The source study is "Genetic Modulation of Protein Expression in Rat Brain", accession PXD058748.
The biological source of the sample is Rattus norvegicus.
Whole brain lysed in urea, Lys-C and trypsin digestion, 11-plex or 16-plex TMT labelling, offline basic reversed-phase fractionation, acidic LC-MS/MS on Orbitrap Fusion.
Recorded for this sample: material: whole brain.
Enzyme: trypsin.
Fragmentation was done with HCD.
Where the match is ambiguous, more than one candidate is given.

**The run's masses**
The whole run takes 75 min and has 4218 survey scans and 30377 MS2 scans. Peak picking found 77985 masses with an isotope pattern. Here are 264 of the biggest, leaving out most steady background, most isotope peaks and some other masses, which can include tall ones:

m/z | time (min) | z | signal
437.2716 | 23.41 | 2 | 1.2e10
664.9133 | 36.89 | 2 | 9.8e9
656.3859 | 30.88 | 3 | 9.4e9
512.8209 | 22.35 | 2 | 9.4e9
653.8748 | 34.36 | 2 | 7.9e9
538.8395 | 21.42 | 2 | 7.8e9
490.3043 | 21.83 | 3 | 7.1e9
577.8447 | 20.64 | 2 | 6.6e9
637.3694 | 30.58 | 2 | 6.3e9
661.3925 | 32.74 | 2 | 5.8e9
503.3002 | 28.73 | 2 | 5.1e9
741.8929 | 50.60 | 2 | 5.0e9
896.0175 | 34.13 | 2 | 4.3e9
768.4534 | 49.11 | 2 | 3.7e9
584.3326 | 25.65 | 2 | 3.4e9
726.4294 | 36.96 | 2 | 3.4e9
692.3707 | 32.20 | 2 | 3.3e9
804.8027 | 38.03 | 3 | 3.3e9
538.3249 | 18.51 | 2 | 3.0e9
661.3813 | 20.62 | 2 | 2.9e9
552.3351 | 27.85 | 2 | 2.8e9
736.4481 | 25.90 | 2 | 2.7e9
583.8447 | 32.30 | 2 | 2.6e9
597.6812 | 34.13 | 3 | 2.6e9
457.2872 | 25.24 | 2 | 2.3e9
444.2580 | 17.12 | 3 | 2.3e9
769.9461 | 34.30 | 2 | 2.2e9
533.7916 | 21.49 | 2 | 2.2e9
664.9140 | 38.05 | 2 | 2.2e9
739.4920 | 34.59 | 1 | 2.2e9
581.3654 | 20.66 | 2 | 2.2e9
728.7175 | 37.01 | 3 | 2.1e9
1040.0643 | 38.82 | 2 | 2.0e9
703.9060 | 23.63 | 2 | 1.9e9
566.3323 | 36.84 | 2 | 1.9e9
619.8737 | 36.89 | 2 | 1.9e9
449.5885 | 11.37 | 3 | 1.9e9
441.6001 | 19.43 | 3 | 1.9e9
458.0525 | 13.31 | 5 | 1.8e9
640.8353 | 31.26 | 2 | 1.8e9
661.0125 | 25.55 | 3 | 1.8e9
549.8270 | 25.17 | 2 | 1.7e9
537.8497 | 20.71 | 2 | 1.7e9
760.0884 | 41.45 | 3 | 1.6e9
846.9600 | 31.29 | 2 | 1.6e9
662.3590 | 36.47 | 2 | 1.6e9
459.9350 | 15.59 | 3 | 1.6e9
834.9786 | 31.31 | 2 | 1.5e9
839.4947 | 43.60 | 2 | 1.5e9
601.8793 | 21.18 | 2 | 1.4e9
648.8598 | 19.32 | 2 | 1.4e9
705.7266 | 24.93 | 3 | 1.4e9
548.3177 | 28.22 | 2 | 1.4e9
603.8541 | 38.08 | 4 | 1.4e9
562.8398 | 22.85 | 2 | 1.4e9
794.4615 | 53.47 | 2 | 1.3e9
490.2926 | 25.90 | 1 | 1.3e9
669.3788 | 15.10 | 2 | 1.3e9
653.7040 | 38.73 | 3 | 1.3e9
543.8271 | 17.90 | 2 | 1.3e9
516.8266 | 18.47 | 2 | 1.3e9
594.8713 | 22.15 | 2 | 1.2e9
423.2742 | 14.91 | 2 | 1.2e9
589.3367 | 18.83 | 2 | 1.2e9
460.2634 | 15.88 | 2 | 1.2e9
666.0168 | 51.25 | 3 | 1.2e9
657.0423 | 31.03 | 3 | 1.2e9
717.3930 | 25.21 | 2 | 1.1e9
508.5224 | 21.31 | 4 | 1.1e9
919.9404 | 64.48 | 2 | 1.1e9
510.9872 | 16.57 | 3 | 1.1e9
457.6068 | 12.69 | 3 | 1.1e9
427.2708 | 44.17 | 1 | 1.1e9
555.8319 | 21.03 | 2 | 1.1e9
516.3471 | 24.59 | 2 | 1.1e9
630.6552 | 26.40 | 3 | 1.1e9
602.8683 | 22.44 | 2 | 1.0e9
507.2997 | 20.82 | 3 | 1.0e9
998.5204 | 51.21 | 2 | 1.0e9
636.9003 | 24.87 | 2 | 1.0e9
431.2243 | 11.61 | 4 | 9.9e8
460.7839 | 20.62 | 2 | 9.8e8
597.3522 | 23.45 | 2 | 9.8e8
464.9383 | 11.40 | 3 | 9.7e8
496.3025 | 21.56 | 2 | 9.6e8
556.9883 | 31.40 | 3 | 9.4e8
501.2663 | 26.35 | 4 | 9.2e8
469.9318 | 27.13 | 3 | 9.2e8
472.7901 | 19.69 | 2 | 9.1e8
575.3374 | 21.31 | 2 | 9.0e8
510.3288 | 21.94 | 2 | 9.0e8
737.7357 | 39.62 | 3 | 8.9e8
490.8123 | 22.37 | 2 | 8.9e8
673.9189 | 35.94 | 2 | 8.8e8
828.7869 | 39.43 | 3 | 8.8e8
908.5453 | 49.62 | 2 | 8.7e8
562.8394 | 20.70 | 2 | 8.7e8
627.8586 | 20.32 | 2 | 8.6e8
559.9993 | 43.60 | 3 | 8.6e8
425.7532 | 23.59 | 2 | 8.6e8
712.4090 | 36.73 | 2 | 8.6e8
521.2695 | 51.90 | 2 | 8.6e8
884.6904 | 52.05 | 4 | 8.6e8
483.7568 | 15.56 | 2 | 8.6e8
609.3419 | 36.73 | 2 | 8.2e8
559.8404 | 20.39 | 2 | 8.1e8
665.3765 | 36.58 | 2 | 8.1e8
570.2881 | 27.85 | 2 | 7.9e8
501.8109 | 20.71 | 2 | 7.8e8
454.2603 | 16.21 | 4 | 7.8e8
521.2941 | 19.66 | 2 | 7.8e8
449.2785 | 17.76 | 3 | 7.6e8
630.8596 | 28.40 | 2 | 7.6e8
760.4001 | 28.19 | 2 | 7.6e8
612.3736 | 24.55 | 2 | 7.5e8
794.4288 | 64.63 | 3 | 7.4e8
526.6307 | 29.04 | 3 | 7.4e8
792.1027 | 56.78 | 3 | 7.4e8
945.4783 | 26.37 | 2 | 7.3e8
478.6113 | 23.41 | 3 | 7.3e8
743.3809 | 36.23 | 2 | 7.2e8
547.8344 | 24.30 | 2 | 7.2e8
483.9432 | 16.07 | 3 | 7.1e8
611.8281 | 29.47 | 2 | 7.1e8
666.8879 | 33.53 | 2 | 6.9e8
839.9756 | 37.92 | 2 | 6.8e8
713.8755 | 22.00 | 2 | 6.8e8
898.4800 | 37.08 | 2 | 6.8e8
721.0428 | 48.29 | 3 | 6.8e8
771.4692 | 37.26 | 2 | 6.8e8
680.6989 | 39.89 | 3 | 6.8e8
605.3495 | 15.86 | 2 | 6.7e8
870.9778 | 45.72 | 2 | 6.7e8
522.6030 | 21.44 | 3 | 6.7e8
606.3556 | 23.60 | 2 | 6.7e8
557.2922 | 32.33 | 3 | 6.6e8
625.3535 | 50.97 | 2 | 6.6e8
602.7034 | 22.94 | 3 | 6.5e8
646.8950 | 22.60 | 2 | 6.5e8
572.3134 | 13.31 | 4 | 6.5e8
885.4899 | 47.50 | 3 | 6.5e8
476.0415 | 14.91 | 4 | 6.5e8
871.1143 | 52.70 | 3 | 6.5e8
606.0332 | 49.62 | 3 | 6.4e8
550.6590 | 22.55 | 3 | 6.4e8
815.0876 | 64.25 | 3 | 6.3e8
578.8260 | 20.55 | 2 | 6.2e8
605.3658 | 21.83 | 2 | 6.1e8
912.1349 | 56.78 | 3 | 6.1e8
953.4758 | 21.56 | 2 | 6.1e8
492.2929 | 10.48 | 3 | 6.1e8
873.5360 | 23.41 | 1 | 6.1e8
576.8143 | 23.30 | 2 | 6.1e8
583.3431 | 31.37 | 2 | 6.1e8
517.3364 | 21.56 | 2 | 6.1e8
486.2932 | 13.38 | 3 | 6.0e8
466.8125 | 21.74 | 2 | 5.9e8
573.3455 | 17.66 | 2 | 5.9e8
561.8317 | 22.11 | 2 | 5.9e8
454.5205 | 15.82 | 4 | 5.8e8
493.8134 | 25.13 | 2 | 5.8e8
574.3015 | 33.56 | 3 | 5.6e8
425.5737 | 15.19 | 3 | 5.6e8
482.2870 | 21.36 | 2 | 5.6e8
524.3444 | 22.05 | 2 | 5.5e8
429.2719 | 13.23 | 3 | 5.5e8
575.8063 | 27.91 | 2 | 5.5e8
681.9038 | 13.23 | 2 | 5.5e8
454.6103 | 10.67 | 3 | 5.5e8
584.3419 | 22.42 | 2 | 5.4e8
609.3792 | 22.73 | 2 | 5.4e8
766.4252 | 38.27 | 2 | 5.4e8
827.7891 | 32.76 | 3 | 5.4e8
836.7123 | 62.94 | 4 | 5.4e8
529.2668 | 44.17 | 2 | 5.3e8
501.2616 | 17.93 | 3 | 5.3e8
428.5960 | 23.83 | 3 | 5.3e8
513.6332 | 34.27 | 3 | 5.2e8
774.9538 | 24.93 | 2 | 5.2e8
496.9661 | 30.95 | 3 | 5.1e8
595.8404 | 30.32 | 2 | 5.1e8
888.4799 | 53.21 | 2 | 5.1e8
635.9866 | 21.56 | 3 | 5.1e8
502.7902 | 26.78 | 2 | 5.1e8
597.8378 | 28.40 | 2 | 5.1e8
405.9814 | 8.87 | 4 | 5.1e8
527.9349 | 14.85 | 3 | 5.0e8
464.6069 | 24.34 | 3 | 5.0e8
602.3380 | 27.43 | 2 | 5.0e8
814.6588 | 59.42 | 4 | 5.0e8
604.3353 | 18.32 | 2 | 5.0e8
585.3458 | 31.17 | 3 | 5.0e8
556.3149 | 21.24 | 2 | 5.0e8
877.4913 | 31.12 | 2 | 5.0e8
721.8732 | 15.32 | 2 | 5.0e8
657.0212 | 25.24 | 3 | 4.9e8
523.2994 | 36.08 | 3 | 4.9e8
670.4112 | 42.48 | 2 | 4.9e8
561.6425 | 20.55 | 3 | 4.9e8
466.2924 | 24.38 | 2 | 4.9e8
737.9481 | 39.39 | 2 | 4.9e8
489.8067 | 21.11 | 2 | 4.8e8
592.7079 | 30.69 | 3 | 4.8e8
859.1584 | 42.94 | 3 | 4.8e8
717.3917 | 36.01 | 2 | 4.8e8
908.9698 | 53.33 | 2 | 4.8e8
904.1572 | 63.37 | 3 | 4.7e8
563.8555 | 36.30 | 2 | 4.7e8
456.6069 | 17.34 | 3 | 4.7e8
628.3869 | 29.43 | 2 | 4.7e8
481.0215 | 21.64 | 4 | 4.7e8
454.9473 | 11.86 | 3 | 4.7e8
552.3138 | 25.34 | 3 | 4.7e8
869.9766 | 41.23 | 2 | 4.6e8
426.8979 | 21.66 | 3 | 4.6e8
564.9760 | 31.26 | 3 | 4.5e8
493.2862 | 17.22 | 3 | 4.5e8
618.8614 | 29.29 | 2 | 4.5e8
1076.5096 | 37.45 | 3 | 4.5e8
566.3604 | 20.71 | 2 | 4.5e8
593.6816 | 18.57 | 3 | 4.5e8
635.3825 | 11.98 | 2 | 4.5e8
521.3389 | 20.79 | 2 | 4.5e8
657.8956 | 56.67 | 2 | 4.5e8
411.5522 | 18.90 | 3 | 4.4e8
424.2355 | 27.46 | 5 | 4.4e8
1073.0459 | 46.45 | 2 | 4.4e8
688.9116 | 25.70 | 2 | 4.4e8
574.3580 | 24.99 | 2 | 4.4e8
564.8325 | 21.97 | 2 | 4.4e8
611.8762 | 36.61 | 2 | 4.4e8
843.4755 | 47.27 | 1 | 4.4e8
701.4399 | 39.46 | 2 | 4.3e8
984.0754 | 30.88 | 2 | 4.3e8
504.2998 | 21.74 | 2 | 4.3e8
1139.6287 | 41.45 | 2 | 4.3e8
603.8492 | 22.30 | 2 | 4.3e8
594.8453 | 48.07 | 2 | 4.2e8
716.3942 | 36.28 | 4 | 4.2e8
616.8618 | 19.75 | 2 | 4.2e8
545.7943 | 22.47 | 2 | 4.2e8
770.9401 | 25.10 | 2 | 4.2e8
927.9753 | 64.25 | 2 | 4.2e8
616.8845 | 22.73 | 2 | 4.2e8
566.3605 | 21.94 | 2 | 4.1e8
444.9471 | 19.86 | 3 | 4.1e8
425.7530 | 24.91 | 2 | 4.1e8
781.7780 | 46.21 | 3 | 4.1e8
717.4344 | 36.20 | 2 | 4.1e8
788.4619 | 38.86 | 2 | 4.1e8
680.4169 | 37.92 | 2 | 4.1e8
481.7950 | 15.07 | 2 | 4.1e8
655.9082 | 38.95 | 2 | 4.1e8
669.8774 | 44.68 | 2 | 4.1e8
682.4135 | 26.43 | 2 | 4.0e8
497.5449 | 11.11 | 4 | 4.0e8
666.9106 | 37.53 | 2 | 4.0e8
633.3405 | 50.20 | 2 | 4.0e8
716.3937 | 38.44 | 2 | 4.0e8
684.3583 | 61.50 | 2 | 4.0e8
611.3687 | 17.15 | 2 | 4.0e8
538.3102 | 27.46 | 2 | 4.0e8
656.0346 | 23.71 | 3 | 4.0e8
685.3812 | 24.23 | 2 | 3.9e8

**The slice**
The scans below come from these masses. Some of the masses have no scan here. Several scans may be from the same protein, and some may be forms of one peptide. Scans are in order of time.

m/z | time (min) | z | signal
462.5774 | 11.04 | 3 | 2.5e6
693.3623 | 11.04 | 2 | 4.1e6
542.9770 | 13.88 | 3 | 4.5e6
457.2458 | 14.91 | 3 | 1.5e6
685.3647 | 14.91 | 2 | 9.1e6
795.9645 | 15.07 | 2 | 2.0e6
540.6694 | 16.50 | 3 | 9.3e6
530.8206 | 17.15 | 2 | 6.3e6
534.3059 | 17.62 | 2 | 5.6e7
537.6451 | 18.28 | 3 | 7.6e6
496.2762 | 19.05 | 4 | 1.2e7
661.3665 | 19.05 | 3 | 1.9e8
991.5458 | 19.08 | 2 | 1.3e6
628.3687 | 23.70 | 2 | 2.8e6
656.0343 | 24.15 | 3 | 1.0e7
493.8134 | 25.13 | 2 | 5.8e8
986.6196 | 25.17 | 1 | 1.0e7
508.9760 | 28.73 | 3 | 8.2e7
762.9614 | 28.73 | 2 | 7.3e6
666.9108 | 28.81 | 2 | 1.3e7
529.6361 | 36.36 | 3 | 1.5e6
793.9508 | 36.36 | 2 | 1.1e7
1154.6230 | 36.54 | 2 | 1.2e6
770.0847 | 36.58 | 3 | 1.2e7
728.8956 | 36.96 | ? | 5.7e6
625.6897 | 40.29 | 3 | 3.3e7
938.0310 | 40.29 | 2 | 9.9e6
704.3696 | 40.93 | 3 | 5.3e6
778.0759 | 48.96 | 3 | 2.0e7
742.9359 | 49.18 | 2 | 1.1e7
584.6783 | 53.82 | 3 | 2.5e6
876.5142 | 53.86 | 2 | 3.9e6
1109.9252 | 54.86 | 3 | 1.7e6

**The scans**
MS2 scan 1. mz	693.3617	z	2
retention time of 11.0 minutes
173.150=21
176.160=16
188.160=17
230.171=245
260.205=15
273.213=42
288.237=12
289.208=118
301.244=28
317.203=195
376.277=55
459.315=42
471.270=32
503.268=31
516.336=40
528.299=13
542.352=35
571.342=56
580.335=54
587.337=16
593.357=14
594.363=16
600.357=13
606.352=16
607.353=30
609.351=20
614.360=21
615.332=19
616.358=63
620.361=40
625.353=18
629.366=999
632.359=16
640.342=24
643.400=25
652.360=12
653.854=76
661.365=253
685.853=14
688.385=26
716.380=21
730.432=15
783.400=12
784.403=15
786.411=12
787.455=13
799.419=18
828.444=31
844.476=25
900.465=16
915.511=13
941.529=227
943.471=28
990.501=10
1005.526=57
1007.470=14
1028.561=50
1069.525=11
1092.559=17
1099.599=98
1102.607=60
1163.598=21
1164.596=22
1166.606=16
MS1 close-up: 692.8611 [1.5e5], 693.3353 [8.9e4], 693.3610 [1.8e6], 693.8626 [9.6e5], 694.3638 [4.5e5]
Peptide candidates: {"(+229.16)-SPGGSTM(+15.99)M(+15.99)K(+229.16)": "90%"}
From: Paralemmin-1 (Palm, Q920Q0)
Identified fragments: 661.365 precursor-CH4SO++ | 230.171 intact tag | 317.203 b1+ | 289.208 a1+ | 1005.526 y8-CH4SO+ | 376.277 y1+ | 459.315 y2-CH4SO+ | 688.385 a6+ | 716.380 b6+ | 615.332 b5+ | 799.419 b7-CH4SO+ | 587.337 a5+ | 606.352 y3-CH4SO+ | 528.299 b4+ | 1069.525 y8+

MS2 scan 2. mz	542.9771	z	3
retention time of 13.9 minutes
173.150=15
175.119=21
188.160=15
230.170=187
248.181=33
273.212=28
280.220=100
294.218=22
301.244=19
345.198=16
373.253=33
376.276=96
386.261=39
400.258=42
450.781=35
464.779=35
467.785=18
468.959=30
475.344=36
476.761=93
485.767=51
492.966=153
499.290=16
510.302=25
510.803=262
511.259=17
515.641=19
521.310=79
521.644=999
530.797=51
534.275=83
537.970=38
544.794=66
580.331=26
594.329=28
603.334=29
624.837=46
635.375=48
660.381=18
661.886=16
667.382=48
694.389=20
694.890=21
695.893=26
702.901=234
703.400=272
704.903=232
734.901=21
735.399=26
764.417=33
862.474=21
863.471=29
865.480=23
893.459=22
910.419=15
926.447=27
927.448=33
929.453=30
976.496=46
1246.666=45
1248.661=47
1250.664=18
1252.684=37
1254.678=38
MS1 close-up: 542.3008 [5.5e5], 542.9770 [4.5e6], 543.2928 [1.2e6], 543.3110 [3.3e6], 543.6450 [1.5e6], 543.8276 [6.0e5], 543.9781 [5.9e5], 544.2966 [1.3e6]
Peptide candidates: {"(+229.16)-K(+229.16)M(+15.99)EEC(+57.02)VK(+229.16)": "90%"}
From: A-type voltage-gated potassium channel KCND2 (Kcnd2, Q63881)
Identified fragments: 521.644 precursor-CH4SO+++ | 230.170 intact tag | 376.276 y1+ | 635.375 y3+ | 976.496 y6-CH4SO+ | 475.344 y2+ | 764.417 y4+ | 294.218 b1++ | 893.459 y5+

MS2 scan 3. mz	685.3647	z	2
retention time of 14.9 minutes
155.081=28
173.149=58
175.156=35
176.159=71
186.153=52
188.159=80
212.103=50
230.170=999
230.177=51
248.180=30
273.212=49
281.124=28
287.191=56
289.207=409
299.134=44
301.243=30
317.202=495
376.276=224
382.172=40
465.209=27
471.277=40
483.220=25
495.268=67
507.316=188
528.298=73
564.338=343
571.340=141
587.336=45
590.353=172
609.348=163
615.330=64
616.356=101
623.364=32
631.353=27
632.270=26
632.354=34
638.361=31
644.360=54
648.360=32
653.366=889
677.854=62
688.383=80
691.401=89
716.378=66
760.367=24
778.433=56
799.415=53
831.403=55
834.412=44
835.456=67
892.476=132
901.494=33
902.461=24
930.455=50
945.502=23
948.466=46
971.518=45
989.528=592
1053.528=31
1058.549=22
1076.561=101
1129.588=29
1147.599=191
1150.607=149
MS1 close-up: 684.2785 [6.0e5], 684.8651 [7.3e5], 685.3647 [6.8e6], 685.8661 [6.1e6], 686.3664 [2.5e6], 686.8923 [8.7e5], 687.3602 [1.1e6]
Compared with scan 1, this peptide measures about 15.99 Da lighter. Recurring here: that scan's b1+, b4+, b5+, b6+ and y1+. Moved by the same mass: scan 1's y8+ to 1053.528.
Peptide candidates: {"(+229.16)-SPGGSTM(+15.99)MK(+229.16)": "99%"}
From: Paralemmin-1 (Palm, Q920Q0)
Identified fragments: 230.170 intact tag | 653.366 precursor-CH4SO++ | 989.528 y8-CH4SO+ | 317.202 b1+ | 289.207 a1+ | 376.276 y1+ | 507.316 y2+ | 590.353 y3-CH4SO+ | 892.476 y7-CH4SO+ | 691.401 y4-CH4SO+ | 688.383 a6+ | 528.298 b4+ | 835.456 y6-CH4SO+ | 716.378 b6+ | 615.330 b5+ | 778.433 y5-CH4SO+ | 799.415 b7-CH4SO+ | 930.455 b8-CH4SO+ | 212.103 internal PGG | 587.336 a5+ | 299.134 internal PGGS | 471.277 b3+ | 1053.528 y8+

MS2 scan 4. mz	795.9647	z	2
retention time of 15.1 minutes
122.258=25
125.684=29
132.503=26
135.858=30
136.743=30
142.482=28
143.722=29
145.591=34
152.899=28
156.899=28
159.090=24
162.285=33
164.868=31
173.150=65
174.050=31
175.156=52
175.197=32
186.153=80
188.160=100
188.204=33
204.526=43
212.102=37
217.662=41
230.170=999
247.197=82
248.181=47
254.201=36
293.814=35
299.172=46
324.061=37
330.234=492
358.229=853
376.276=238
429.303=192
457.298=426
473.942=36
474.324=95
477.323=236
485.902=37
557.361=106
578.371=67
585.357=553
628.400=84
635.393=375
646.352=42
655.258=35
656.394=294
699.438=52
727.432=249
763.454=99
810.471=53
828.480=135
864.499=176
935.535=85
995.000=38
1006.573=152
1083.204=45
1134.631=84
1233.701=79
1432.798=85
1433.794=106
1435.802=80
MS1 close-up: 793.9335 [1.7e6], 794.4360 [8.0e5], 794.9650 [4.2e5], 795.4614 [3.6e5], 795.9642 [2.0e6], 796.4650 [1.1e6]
Peptide candidates: {"(+229.16)-QVQAATQGTTK(+229.16)": "99%"}
From: HIRA interacting protein 3 (Hirip3, E9PSX7)
Identified fragments: 230.170 intact tag | 358.229 b1+ | 585.357 b3+ | 330.234 a1+ | 457.298 b2+ | 635.393 y4+ | 656.394 b4+ | 727.432 b5+ | 376.276 y1+ | 477.323 y2+ | 429.303 a2+ | 864.499 y6+ | 1006.573 y8+ | 828.480 b6+ | 557.361 a3+ | 763.454 y5+ | 935.535 y7+ | 1134.631 y9+ | 628.400 a4+ | 1233.701 y10+ | 578.371 y3+ | 810.471 b6-H2O+ | 699.438 a5+ | 299.172 internal VQA

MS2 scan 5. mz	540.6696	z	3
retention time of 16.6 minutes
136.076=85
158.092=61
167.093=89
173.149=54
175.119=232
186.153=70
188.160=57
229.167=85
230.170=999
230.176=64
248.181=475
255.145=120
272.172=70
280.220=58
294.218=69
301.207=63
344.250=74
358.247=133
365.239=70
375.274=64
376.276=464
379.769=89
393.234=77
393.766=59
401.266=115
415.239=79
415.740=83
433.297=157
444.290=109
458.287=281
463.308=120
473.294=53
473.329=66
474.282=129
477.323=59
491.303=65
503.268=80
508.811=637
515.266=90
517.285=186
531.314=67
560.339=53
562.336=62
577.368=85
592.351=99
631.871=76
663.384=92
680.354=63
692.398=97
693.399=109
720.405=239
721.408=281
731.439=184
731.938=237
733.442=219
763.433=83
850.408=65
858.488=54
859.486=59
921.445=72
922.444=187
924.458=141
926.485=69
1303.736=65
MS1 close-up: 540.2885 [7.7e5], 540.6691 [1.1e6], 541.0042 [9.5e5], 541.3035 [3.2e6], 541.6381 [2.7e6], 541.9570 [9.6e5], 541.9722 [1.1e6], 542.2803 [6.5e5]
Peptide candidates: {"(+229.16)-K(+229.16)QAEIESK(+229.16)": "99%"}
From: Paralemmin-1 (Palm, Q920Q0)
Identified fragments: 230.170 intact tag | 376.276 y1+ | 458.287 b4++ | 517.285 y7++ | 358.247 b2++ | 463.308 y2+ | 592.351 y3+ | 294.218 b1++ | 393.766 b3++

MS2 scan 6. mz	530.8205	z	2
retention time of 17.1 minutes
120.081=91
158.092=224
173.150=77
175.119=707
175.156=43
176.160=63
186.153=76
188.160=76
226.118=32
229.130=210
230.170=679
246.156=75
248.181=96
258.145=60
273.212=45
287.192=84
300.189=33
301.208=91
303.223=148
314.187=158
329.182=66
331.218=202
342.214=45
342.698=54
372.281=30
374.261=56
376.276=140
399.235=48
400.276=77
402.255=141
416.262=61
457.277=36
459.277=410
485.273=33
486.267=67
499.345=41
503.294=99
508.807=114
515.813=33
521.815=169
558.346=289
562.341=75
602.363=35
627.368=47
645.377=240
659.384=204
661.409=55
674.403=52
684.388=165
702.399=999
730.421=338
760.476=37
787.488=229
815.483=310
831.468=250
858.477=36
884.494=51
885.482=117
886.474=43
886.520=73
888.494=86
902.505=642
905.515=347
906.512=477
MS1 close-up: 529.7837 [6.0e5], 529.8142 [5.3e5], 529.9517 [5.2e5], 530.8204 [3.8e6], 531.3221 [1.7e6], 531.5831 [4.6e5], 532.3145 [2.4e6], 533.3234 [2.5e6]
Peptide candidates: {"(+229.16)-TAGVSGLAR": "99%"}
From: E3 ubiquitin-protein ligase TRIP12 (Trip12, F1LP64)
Identified fragments: 702.399 b6+ | 175.119 y1+ | 230.170 intact tag | 459.277 b3+ | 730.421 y8+ | 815.483 b7+ | 558.346 b4+ | 645.377 b5+ | 787.488 a7+ | 158.092 y1-NH3+ | 229.130 y2-NH3+ | 659.384 y7+ | 331.218 b1+ | 521.815 precursor-H2O++ | 684.388 b6-H2O+ | 303.223 a1+ | 402.255 b2+ | 503.294 y5+ | 246.156 y2+ | 886.520 b8+ | 486.267 y5-NH3+ | 329.182 internal SGLA | 416.262 y4+ | 258.145 internal SGL | 374.261 a2+ | 674.403 a6+ | 399.235 y4-NH3+ | 627.368 b5-H2O+ | 342.214 y3-NH3+ | 602.363 y6+

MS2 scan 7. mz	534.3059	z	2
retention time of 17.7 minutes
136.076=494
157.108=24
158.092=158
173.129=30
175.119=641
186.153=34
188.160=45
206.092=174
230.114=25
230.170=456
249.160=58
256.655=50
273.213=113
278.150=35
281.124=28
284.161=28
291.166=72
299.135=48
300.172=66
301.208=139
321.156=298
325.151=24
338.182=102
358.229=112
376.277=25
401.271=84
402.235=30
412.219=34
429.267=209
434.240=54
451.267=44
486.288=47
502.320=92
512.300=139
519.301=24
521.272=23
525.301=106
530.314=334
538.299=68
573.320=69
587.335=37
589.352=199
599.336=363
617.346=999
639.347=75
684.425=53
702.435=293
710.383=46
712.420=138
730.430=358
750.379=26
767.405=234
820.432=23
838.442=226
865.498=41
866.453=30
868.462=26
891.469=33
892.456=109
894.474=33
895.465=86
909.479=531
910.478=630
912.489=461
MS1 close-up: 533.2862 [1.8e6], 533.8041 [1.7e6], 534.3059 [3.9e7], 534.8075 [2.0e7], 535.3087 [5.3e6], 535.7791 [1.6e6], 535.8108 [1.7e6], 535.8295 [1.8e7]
Peptide candidates: {"(+229.16)-AGATSLYR": "99%"}
From: Leucine-rich repeat LGI family, member 3 (Lgi3, D3ZN61)
Identified fragments: 617.346 b5+ | 175.119 y1+ | 136.076 imm Y | 230.170 intact tag | 599.336 b5-H2O+ | 730.430 b6+ | 530.314 b4+ | 321.156 y2-NH3+ | 702.435 a6+ | 767.405 y7+ | 429.267 b3+ | 589.352 a5+ | 158.092 y1-NH3+ | 512.300 b4-H2O+ | 301.208 b1+ | 712.420 b6-H2O+ | 273.213 a1+ | 358.229 b2+ | 525.301 precursor-H2O++ | 338.182 y2+ | 502.320 a4+ | 401.271 a3+ | 639.347 y5+ | 538.299 y4+ | 434.240 y3-NH3+ | 710.383 y6+ | 451.267 y3+ | 750.379 y7-NH3+ | 230.114 internal GAT | 157.108 y1-H2O+ | 521.272 y4-NH3+

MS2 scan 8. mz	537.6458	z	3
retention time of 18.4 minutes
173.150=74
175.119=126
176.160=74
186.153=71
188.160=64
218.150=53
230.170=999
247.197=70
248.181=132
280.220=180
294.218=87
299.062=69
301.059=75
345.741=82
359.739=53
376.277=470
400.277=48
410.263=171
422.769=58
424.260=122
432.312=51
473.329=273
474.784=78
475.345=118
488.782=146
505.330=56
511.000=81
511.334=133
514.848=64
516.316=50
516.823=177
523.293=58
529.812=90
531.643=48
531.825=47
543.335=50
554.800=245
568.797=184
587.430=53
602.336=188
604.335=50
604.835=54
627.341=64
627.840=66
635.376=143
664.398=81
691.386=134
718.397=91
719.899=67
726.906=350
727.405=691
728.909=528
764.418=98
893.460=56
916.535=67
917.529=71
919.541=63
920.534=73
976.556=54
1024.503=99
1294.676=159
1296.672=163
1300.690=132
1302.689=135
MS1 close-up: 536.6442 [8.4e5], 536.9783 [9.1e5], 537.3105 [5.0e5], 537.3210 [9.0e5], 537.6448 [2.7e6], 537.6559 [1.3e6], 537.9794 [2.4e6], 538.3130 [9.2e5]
Compared with scan 2, this peptide measures about 15.99 Da lighter. Recurring here: scan 2's b1++, y1+, y2+, y3+, y4+ and y5+.
Peptide candidates: {"(+229.16)-K(+229.16)MEEC(+57.02)VK(+229.16)": "99%"}
From: A-type voltage-gated potassium channel KCND2 (Kcnd2, Q63881)
Identified fragments: 230.170 intact tag | 376.277 y1+ | 568.797 b5++ | 488.782 b4++ | 635.376 y3+ | 424.260 b3++ | 475.345 y2+ | 1024.503 y6+ | 764.418 y4+ | 294.218 b1++ | 893.460 y5+ | 976.556 b4+ | 587.430 b1+ | 359.739 b2++ | 531.643 precursor-H2O+++

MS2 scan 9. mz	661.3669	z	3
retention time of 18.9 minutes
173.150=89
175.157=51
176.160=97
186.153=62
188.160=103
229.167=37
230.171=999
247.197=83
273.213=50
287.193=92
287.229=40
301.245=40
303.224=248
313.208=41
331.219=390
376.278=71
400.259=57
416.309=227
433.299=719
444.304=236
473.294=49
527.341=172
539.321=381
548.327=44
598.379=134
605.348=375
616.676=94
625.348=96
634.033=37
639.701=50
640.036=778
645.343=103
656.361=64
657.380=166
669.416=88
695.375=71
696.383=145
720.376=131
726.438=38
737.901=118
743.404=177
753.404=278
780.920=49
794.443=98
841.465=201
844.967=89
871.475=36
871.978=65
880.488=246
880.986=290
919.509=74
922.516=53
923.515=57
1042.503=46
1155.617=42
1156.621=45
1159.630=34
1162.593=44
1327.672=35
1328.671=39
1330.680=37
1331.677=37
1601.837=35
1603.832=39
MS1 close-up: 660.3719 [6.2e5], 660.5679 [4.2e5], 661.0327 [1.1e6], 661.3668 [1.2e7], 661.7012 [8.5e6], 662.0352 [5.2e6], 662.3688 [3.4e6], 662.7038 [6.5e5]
Peptide candidates: {"(+229.16)-TLM(+15.99)AAGDK(+229.16)DGDGK(+229.16)": "99%"}
From: Parvalbumin alpha (Pvalb, P02625)
Identified fragments: 230.171 intact tag | 640.036 precursor-CH4SO+++ | 433.299 y2+ | 331.219 b1+ | 539.321 y6++ | 605.348 y4+ | 303.224 a1+ | 444.304 b2+ | 416.309 a2+ | 841.465 b7-CH4SO+ | 527.341 b3-CH4SO+ | 696.383 y10++ | 598.379 b4-CH4SO+ | 720.376 y5+ | 645.343 internal GDK(+229.16)D | 625.348 y8++ | 669.416 b5-CH4SO+ | 376.278 y1+ | 548.327 y3+ | 726.438 b6-CH4SO+

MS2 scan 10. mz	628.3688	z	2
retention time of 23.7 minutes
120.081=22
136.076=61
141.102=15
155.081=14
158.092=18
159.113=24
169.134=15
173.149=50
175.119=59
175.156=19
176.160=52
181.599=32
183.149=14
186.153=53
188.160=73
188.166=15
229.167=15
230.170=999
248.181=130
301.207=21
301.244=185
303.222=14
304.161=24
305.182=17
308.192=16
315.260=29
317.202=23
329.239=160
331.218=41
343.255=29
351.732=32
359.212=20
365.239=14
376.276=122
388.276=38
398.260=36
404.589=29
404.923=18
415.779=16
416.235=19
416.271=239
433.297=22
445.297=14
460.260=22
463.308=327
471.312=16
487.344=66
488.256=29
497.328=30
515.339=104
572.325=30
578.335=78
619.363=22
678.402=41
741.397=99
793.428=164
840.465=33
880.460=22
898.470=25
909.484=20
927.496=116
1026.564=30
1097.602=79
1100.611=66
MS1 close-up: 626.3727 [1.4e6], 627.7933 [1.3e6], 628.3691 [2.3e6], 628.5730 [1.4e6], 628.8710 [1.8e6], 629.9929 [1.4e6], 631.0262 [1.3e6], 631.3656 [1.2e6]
Peptide candidates: {"(+229.16)-VSVYDSK(+229.16)": "99%"}
From: Double-stranded RNA-specific adenosine deaminase (Adar, P55266)
Identified fragments: 230.170 intact tag | 463.308 y2+ | 416.271 b2+ | 301.244 a1+ | 793.428 b5+ | 329.239 b1+ | 376.276 y1+ | 927.496 y6+ | 515.339 b3+ | 741.397 y4+ | 578.335 y3+ | 487.344 a3+ | 136.076 imm Y | 678.402 b4+ | 388.276 a2+ | 398.260 b2-H2O+ | 840.465 y5+ | 497.328 b3-H2O+ | 619.363 precursor-H2O++ | 880.460 b6+ | 909.484 y6-H2O+ | 445.297 y2-H2O+

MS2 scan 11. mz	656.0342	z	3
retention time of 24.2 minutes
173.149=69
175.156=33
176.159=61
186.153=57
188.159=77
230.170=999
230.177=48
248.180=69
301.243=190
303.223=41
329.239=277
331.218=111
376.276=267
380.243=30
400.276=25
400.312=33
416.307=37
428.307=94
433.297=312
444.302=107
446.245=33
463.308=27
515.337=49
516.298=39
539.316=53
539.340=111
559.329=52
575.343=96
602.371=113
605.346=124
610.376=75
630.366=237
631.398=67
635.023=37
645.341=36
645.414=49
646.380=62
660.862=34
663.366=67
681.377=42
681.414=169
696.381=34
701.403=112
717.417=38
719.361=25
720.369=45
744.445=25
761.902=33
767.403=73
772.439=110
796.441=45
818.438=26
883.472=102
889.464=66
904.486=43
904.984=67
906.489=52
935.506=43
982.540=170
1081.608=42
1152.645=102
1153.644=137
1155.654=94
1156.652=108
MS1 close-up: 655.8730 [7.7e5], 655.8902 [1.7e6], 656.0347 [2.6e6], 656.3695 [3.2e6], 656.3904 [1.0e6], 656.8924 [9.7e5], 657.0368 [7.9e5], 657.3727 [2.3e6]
Against scan 9, the neutral mass is about 16.00 Da lighter. Shared peaks include scan 9's b1+, b2+, y1+, y2+, y4+, y5+, y6++ and y10++.
Peptide candidates: {"(+229.16)-TLMAAGDK(+229.16)DGDGK(+229.16)": "99%"}
From: Parvalbumin alpha (Pvalb, P02625)
Identified fragments: 230.170 intact tag | 433.297 y2+ | 376.276 y1+ | 605.346 y4+ | 331.218 b1+ | 444.302 b2+ | 575.343 b3+ | 767.403 b11++ | 889.464 b7+ | 646.380 b4+ | 539.316 y6++ | 720.369 y5+ | 681.377 b9++ | 303.223 a1+ | 717.417 b5+ | 416.307 a2+ | 645.341 internal GDK(+229.16)D | 660.862 y9++ | 696.381 y10++ | 761.902 y11++ | 818.438 y12++

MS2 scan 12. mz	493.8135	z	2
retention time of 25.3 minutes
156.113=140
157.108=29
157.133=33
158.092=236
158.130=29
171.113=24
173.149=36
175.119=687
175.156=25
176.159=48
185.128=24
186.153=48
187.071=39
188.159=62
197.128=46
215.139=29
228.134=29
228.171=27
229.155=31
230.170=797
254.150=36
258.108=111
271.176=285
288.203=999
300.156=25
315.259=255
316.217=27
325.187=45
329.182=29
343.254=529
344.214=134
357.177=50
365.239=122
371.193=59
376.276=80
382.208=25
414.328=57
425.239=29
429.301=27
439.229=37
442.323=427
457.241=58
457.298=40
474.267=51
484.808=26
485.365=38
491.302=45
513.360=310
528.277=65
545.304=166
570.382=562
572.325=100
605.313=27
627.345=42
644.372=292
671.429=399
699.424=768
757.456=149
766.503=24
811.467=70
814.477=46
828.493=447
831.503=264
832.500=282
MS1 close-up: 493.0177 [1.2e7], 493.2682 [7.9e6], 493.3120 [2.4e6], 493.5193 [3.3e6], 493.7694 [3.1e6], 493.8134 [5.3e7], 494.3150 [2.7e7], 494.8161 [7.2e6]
Peptide candidates: {"(+229.16)-LVAGELR": "99%"}
From: Immunoglobulin superfamily member 8 (Igsf8, A0A8I6ANQ3)
Identified fragments: 288.203 y2+ | 230.170 intact tag | 699.424 b5+ | 175.119 y1+ | 570.382 b4+ | 343.254 b1+ | 442.323 b2+ | 671.429 a5+ | 513.360 b3+ | 644.372 y6+ | 271.176 y2-NH3+ | 315.259 a1+ | 158.092 y1-NH3+ | 545.304 y5+ | 258.108 internal AGE | 528.277 y5-NH3+ | 371.193 internal AGEL | 457.241 y4-NH3+ | 414.328 a2+ | 474.267 y4+ | 357.177 internal VAGE | 627.345 y6-NH3+ | 187.071 internal GE | 485.365 a3+ | 228.134 internal VAG | 157.108 y1-H2O+ | 484.808 precursor-H2O++ | 300.156 internal GEL | 171.113 internal VA

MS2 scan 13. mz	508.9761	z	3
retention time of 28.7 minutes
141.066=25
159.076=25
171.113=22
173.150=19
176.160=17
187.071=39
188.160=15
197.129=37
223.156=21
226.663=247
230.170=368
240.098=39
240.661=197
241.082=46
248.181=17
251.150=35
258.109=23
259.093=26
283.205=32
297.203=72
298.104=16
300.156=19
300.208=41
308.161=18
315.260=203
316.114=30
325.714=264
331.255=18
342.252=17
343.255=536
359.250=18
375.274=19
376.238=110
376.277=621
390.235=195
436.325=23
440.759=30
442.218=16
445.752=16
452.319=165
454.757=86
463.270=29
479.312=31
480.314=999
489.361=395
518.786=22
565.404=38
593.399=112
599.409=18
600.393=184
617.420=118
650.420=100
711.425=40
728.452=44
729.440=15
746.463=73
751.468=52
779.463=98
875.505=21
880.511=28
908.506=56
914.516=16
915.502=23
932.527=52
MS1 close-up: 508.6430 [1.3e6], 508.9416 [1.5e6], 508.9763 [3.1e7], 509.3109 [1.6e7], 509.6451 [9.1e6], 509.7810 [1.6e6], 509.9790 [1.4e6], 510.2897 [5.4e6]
Peptide candidates: {"(+229.16)-IHLGEEQLK(+229.16)": "99%"}
From: Protein Shroom2 (Shroom2, Q7TP36)
Identified fragments: 480.314 b2+ | 376.277 y1+ | 343.255 b1+ | 489.361 y2+ | 230.170 intact tag | 325.714 b4++ | 315.260 a1+ | 240.661 b2++ | 390.235 b5++ | 600.393 y3-NH3+ | 452.319 a2+ | 617.420 y3+ | 593.399 b3+ | 650.420 b4+ | 779.463 b5+ | 454.757 b6++ | 746.463 y4+ | 297.203 b3++ | 908.506 b6+ | 751.468 a5+ | 932.527 y6+ | 241.082 internal EE-H2O | 728.452 y4-H2O+ | 187.071 internal GE | 240.098 internal EQ-H2O | 565.404 a3+ | 251.150 internal HL | 316.114 internal GEE | 880.511 a6+ | 259.093 internal EE | 159.076 internal GE-CO | 258.109 internal EQ | 915.502 y6-NH3+ | 518.786 b7++ | 171.113 internal LG | 223.156 internal HL-CO | 875.505 y5+ | 300.156 internal LGE | 599.409 y3-H2O+ | 359.250 y1-NH3+ | 445.752 b6-H2O++ | 298.104 internal GEE-H2O | 914.516 y6-H2O+ | 729.440 y4-NH3+

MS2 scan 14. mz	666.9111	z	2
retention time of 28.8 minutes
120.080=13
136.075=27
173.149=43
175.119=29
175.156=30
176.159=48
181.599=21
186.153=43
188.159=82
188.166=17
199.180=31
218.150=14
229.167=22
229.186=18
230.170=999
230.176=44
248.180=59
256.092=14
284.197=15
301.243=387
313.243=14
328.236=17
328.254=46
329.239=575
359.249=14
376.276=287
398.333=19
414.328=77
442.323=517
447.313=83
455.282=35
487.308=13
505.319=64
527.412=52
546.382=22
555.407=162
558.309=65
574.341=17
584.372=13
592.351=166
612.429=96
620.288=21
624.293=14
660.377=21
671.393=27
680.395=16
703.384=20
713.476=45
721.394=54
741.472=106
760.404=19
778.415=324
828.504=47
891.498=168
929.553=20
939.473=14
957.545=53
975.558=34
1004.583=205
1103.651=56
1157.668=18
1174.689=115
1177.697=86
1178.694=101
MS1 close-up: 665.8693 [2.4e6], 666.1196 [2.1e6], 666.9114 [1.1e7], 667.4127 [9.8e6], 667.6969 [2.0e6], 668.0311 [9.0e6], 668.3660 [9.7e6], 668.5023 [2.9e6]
Peptide candidates: {"(+229.16)-VLIGESEK(+229.16)": "99%"}
From: Double-stranded RNA-specific adenosine deaminase (Adar, P55266)
Identified fragments: 230.170 intact tag | 329.239 b1+ | 442.323 b2+ | 301.243 a1+ | 778.415 y5+ | 376.276 y1+ | 1004.583 y7+ | 891.498 y6+ | 592.351 y3+ | 555.407 b3+ | 741.472 b5+ | 612.429 b4+ | 414.328 a2+ | 505.319 y2+ | 721.394 y4+ | 957.545 b7+ | 527.412 a3+ | 828.504 b6+ | 713.476 a5+ | 703.384 y4-H2O+ | 929.553 a7+ | 760.404 y5-H2O+ | 574.341 y3-H2O+ | 284.197 internal LIG | 359.249 y1-NH3+ | 487.308 y2-H2O+

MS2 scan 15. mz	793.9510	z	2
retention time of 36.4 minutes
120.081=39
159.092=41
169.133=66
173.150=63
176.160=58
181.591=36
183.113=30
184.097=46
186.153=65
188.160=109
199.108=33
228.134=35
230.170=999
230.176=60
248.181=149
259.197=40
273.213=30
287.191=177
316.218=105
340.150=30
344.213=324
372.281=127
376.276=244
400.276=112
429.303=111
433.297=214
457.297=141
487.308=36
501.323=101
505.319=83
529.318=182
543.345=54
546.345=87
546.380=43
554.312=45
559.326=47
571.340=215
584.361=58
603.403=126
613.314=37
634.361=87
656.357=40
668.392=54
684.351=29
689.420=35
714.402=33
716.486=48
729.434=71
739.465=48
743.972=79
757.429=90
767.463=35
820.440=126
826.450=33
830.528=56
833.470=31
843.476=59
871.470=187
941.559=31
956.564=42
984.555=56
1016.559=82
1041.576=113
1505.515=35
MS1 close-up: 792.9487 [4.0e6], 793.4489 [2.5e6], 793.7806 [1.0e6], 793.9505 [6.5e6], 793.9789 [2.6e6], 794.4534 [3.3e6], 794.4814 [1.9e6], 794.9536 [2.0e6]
Peptide candidates: {"(+229.16)-NLNPVWEEK(+229.16)": "99%"}
From: Protein unc-13 homolog B (Unc13b, Q62769) (or a close relative)
Identified fragments: 230.170 intact tag | 344.213 b1+ | 376.276 y1+ | 571.340 b3+ | 457.297 b2+ | 820.440 y4+ | 429.303 a2+ | 316.218 a1+ | 634.361 y3+ | 505.319 y2+ | 1016.559 y6+ | 668.392 b4+ | 543.345 a3+ | 739.465 a5+ | 554.312 b3-NH3+ | 159.092 imm W | 487.308 y2-H2O+ | 767.463 b5+

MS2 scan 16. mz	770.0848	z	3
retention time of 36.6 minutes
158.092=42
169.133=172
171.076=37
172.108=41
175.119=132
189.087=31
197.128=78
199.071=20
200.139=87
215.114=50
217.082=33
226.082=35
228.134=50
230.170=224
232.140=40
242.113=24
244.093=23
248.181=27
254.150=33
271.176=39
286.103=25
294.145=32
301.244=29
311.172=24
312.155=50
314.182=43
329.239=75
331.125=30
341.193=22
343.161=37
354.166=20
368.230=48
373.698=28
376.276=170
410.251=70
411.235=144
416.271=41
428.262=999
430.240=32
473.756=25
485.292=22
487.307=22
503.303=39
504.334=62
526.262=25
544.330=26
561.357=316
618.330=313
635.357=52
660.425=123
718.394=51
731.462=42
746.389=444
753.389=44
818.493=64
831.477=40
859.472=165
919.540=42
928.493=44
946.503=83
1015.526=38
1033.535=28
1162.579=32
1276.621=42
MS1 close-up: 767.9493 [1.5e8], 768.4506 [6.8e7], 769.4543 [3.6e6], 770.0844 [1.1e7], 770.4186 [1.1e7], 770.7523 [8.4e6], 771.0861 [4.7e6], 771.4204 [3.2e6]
Peptide candidates: {"(+229.16)-VSSDQLSSENLTSAVGQK(+229.16)": "99%"}
From: von Willebrand factor A domain-containing protein 8 (Vwa8, A0A0G2K3W1)
Identified fragments: 746.389 b5+ | 561.357 y3+ | 618.330 b4+ | 230.170 intact tag | 376.276 y1+ | 859.472 b6+ | 660.425 y4+ | 200.139 internal NL-CO | 946.503 b7+ | 329.239 b1+ | 818.493 y6+ | 504.334 y2+ | 718.394 a5+ | 228.134 internal NL | 928.493 b7-H2O+ | 919.540 y7+ | 1276.621 b10+ | 731.462 y5+ | 416.271 b2+ | 831.477 a6+ | 503.303 b3+ | 1015.526 b8-H2O+ | 171.076 internal TS-H2O | 217.082 internal SE | 1162.579 b9+ | 189.087 internal TS | 331.125 internal SDQ | 301.244 a1+ | 1033.535 b8+ | 544.330 y3-NH3+ | 244.093 internal DQ | 487.307 y2-NH3+ | 485.292 b3-H2O+ | 199.071 internal SE-H2O

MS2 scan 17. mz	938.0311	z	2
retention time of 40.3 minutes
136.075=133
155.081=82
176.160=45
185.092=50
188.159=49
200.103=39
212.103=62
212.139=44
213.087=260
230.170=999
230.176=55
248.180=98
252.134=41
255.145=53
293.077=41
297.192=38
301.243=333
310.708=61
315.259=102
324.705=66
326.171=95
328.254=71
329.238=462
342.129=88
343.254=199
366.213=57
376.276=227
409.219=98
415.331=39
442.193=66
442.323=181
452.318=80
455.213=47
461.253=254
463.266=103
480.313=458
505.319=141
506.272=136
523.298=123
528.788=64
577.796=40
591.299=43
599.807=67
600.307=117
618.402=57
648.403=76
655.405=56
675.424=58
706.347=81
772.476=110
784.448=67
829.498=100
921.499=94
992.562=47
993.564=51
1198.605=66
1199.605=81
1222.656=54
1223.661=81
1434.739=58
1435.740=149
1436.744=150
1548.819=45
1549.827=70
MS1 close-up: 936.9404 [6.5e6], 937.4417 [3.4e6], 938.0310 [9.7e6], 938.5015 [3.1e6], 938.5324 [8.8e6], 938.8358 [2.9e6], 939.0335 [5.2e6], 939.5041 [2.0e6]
Peptide candidates: {"(+229.16)-VLPDELQVSAAPPGPR": "60%"}
From: Immunoglobulin superfamily member 8 (Igsf8, A0A8I6ANQ3), if the peptide is right
Identified fragments: 230.170 intact tag | 329.238 b1+ | 301.243 a1+ | 442.323 b2+ | 506.272 y5-NH3+ | 523.298 y5+ | 409.219 y4-NH3+ | 255.145 y2-NH3+

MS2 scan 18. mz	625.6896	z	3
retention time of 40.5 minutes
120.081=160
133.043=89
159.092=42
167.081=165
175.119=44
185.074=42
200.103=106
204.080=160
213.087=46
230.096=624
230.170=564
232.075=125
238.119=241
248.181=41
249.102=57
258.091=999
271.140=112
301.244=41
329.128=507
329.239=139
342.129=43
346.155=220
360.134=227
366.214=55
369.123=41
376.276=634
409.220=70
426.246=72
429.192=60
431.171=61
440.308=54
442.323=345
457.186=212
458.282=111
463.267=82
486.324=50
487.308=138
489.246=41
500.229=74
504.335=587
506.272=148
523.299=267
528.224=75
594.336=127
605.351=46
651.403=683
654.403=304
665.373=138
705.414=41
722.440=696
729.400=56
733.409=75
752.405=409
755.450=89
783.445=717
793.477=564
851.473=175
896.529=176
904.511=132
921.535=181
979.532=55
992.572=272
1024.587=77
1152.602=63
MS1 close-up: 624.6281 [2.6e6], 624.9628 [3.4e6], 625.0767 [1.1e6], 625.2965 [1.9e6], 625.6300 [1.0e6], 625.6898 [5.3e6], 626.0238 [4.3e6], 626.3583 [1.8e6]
Peptide candidates: {"(+229.16)-VLPDELQVSAAPPGPR": "99%"}
From: Immunoglobulin superfamily member 8 (Igsf8, A0A8I6ANQ3)
Identified fragments: 783.445 b5+ | 230.170 intact tag | 752.405 y8+ | 442.323 b2+ | 654.403 b4+ | 523.299 y5+ | 896.529 b6+ | 851.473 y9+ | 506.272 y5-NH3+ | 329.239 b1+ | 665.373 y7+ | 594.336 y6+ | 755.450 a5+ | 1024.587 b7+ | 426.246 y4+ | 409.220 y4-NH3+ | 979.532 y10+ | 175.119 y1+ | 342.129 internal PDE | 301.244 a1+

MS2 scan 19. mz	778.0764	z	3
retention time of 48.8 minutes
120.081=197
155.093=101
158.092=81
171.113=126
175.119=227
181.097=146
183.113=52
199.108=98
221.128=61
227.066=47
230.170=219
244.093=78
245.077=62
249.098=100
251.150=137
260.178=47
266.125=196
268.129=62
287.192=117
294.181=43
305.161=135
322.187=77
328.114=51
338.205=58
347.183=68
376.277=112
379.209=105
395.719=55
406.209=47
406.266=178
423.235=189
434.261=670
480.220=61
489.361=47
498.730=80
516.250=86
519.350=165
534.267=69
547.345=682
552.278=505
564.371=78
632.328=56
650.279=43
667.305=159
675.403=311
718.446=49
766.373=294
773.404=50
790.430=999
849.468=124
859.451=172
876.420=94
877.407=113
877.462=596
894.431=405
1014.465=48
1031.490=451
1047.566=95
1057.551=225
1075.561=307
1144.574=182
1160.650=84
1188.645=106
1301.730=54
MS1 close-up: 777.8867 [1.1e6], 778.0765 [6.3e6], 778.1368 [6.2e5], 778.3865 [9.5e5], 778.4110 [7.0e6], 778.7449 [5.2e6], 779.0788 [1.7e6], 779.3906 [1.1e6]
Peptide candidates: {"(+229.16)-GFIQDSPTIIHQVDETFR": "99%"}
From: Protein OSCP1 (Oscp1, Q4QQS3)
Identified fragments: 790.430 b5+ | 547.345 b3+ | 434.261 b2+ | 877.462 b6+ | 552.278 y4+ | 1031.490 y8+ | 894.431 y7+ | 675.403 b4+ | 1075.561 b8+ | 766.373 y6+ | 175.119 y1+ | 1057.551 b8-H2O+ | 230.170 intact tag | 120.081 imm F | 266.125 internal HQ | 423.235 y3+ | 1144.574 y9+ | 406.266 a2+ | 859.451 b6-H2O+ | 519.350 a3+ | 667.305 y5+ | 181.097 internal PT-H2O | 251.150 internal IH | 305.161 y2-NH3+ | 171.113 internal PT-CO | 849.468 a6+ | 287.192 b1+ | 877.407 y7-NH3+ | 1188.645 b9+ | 379.209 internal IHQ | 199.108 internal PT | 1047.566 a8+ | 876.420 y7-H2O+ | 516.250 y8++ | 1160.650 a9+ | 158.092 y1-NH3+ | 244.093 internal QD | 322.187 y2+ | 534.267 y4-H2O+ | 268.129 y4-NH3++ | 245.077 internal DE | 480.220 internal HQVD | 1301.730 b10+ | 773.404 b5-NH3+ | 1014.465 y8-NH3+ | 406.209 y3-NH3+ | 227.066 internal DE-H2O | 650.279 y5-NH3+

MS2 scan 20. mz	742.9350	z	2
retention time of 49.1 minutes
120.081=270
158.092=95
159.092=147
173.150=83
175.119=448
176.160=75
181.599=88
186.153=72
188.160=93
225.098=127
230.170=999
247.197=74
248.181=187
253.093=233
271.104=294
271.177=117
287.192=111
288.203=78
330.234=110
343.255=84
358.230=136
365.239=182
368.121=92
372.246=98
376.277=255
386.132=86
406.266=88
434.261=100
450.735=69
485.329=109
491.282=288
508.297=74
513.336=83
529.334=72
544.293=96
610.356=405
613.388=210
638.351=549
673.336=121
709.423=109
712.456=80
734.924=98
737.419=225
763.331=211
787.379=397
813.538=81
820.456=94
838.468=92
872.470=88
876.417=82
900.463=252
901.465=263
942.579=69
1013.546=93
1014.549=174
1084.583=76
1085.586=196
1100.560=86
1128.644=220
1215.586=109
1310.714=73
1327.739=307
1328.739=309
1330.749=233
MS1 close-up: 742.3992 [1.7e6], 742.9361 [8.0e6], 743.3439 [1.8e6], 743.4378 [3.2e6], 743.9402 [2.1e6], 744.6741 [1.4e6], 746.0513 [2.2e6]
Peptide candidates: {"(+229.16)-QGEENLLAILR": "99%"}
From: Similar to solute carrier family 35, member F1 (Predicted) (Slc35f1, A6K487)
Identified fragments: 230.170 intact tag | 175.119 y1+ | 787.379 b5+ | 901.465 b6+ isotope | 900.463 b6+ | 358.230 b1+ | 673.336 b4+ | 271.177 y2-NH3+ | 330.234 a1+ | 544.293 b3+ | 158.092 y1-NH3+ | 1013.546 b7+ | 872.470 a6+ | 288.203 y2+ | 1084.583 b8+

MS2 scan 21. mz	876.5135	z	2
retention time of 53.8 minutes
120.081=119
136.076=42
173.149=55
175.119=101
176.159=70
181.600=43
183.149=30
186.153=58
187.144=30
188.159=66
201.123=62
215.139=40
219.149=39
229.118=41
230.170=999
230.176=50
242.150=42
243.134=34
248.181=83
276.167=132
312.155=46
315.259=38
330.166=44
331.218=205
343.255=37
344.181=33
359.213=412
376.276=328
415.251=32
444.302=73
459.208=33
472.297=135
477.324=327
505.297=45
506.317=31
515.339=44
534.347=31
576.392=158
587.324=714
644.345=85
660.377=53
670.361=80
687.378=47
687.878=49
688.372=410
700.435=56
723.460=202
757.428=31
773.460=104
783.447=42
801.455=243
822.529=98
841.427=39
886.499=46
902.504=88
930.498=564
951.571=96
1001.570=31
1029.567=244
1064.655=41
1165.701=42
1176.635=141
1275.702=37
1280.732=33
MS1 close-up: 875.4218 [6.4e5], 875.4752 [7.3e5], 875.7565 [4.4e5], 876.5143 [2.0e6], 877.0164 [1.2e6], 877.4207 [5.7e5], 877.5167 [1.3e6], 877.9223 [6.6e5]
Peptide candidates: {"(+229.16)-ELDTIEVFVTK(+229.16)": "99%"}
From: Alpha/beta hydrolase domain-containing protein 17A (Abhd17a, Q5XIJ5)
Identified fragments: 230.170 intact tag | 587.324 b3+ | 930.498 b6+ | 359.213 b1+ | 688.372 b4+ | 376.276 y1+ | 477.324 y2+ | 1029.567 b7+ | 801.455 b5+ | 331.218 a1+ | 723.460 y4+ | 576.392 y3+ | 1176.635 b8+ | 472.297 b2+ | 120.081 imm F | 773.460 a5+ | 822.529 y5+ | 951.571 y6+ | 902.504 a6+ | 670.361 b4-H2O+ | 444.302 a2+ | 201.123 internal VT | 660.377 a4+ | 312.155 internal LDT-H2O | 330.166 internal LDT | 783.447 b5-H2O+ | 1165.701 y8+ | 1064.655 y7+ | 229.118 internal LD | 215.139 internal TI | 1275.702 b9+ | 243.134 internal IE | 1280.732 y9+ | 459.208 internal DTIE | 344.181 internal TIE | 1001.570 a7+ | 187.144 internal TI-CO

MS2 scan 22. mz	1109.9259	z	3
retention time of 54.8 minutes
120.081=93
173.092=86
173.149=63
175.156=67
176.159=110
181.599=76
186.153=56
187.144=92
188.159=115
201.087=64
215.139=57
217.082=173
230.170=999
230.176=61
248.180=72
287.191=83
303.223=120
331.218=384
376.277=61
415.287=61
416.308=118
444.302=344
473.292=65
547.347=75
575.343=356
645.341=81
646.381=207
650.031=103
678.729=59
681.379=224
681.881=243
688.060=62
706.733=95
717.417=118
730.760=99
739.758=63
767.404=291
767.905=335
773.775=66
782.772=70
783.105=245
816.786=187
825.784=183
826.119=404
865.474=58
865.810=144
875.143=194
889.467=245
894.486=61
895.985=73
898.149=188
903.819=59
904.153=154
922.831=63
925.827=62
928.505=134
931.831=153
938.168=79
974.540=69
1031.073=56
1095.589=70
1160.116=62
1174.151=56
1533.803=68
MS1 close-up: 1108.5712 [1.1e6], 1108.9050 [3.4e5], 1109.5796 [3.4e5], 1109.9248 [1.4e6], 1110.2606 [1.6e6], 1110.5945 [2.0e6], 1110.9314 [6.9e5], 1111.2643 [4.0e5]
Relative to scan 11, the neutral mass is about 1361.68 Da heavier. Recurring here: that scan's b1+, b2+, b3+, b4+, b5+, b7+, b9++ and b11++.
Peptide candidates: {"(+229.16)-TLMAAGDK(+229.16)DGDGK(+229.16)IGVEEFSTLVAES": "90%"}
From: Parvalbumin alpha (Pvalb, P02625)
Identified fragments: 230.170 intact tag | 331.218 b1+ | 575.343 b3+ | 444.302 b2+ | 767.905 b11++ isotope | 767.404 b11++ | 889.467 b7+ | 681.881 b9++ isotope | 681.379 b9++ | 646.381 b4+ | 217.082 y2-H2O+ | 303.223 a1+ | 717.417 b5+ | 416.308 a2+ | 120.081 imm F | 645.341 internal GDK(+229.16)D | 547.347 a3+ | 974.540 b13++ | 1533.803 b11+

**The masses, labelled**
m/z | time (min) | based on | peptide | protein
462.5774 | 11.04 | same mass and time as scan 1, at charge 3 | (+229.16)-SPGGSTM(+15.99)M(+15.99)K(+229.16) | Palm
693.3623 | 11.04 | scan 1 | (+229.16)-SPGGSTM(+15.99)M(+15.99)K(+229.16) | Palm
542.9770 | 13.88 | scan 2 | (+229.16)-K(+229.16)M(+15.99)EEC(+57.02)VK(+229.16) | Kcnd2
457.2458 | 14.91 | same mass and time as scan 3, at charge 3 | (+229.16)-SPGGSTM(+15.99)MK(+229.16) | Palm
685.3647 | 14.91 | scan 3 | (+229.16)-SPGGSTM(+15.99)MK(+229.16) | Palm
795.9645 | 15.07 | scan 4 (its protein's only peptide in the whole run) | (+229.16)-QVQAATQGTTK(+229.16) | Hirip3 (rests on one peptide)
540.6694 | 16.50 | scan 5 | (+229.16)-K(+229.16)QAEIESK(+229.16) | Palm
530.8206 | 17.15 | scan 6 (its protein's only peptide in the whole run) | (+229.16)-TAGVSGLAR | Trip12 (rests on one peptide)
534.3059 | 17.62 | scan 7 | (+229.16)-AGATSLYR | Lgi3
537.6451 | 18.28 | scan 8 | (+229.16)-K(+229.16)MEEC(+57.02)VK(+229.16) | Kcnd2
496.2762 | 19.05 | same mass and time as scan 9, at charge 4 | (+229.16)-TLM(+15.99)AAGDK(+229.16)DGDGK(+229.16) | Pvalb
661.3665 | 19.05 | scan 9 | (+229.16)-TLM(+15.99)AAGDK(+229.16)DGDGK(+229.16) | Pvalb
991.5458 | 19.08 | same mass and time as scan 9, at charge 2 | (+229.16)-TLM(+15.99)AAGDK(+229.16)DGDGK(+229.16) | Pvalb
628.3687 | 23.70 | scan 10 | (+229.16)-VSVYDSK(+229.16) | Adar
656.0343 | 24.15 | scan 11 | (+229.16)-TLMAAGDK(+229.16)DGDGK(+229.16) | Pvalb
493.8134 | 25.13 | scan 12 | (+229.16)-LVAGELR | Igsf8
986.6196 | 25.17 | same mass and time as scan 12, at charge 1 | (+229.16)-LVAGELR | Igsf8
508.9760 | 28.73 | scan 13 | (+229.16)-IHLGEEQLK(+229.16) | Shroom2
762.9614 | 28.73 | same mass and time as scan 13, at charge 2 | (+229.16)-IHLGEEQLK(+229.16) | Shroom2
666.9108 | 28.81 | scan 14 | (+229.16)-VLIGESEK(+229.16) | Adar
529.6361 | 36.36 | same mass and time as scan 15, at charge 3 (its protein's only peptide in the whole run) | (+229.16)-NLNPVWEEK(+229.16) | Unc13b (or a close relative) (rests on one peptide)
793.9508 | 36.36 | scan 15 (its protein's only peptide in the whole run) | (+229.16)-NLNPVWEEK(+229.16) | Unc13b (or a close relative) (rests on one peptide)
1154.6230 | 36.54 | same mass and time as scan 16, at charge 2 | (+229.16)-VSSDQLSSENLTSAVGQK(+229.16) | Vwa8
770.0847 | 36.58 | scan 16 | (+229.16)-VSSDQLSSENLTSAVGQK(+229.16) | Vwa8
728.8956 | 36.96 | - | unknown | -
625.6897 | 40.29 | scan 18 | (+229.16)-VLPDELQVSAAPPGPR | Igsf8
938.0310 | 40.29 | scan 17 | (+229.16)-VLPDELQVSAAPPGPR (uncertain) | Igsf8, if the peptide is right
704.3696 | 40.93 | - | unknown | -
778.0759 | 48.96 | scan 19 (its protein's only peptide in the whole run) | (+229.16)-GFIQDSPTIIHQVDETFR | Oscp1 (rests on one peptide)
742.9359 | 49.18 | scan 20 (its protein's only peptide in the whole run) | (+229.16)-QGEENLLAILR | Slc35f1 (rests on one peptide)
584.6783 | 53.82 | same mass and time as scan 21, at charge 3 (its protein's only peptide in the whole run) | (+229.16)-ELDTIEVFVTK(+229.16) | Abhd17a (rests on one peptide)
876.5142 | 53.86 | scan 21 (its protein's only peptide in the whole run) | (+229.16)-ELDTIEVFVTK(+229.16) | Abhd17a (rests on one peptide)
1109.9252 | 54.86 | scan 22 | (+229.16)-TLMAAGDK(+229.16)DGDGK(+229.16)IGVEEFSTLVAES | Pvalb

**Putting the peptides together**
- Scans 1, 3 and 5: 2 peptides of Paralemmin-1 (Palm, Q920Q0). These scans cover residues 24-31 and 157-165 of its 383 residues.
- Scans 9, 11 and 22: 2 peptides of Parvalbumin alpha (Pvalb, P02625). These scans cover residues 85-110 of its 110 residues.
- Scans 10 and 14: 2 peptides of Double-stranded RNA-specific adenosine deaminase (Adar, P55266). These scans cover residues 737-744 and 1055-1061 of its 1175 residues.
- Scans 12 and 18: 2 peptides of Immunoglobulin superfamily member 8 (Igsf8, A0A8I6ANQ3). These scans cover residues 196-211 and 286-292 of its 661 residues. Scan 17 may belong here too.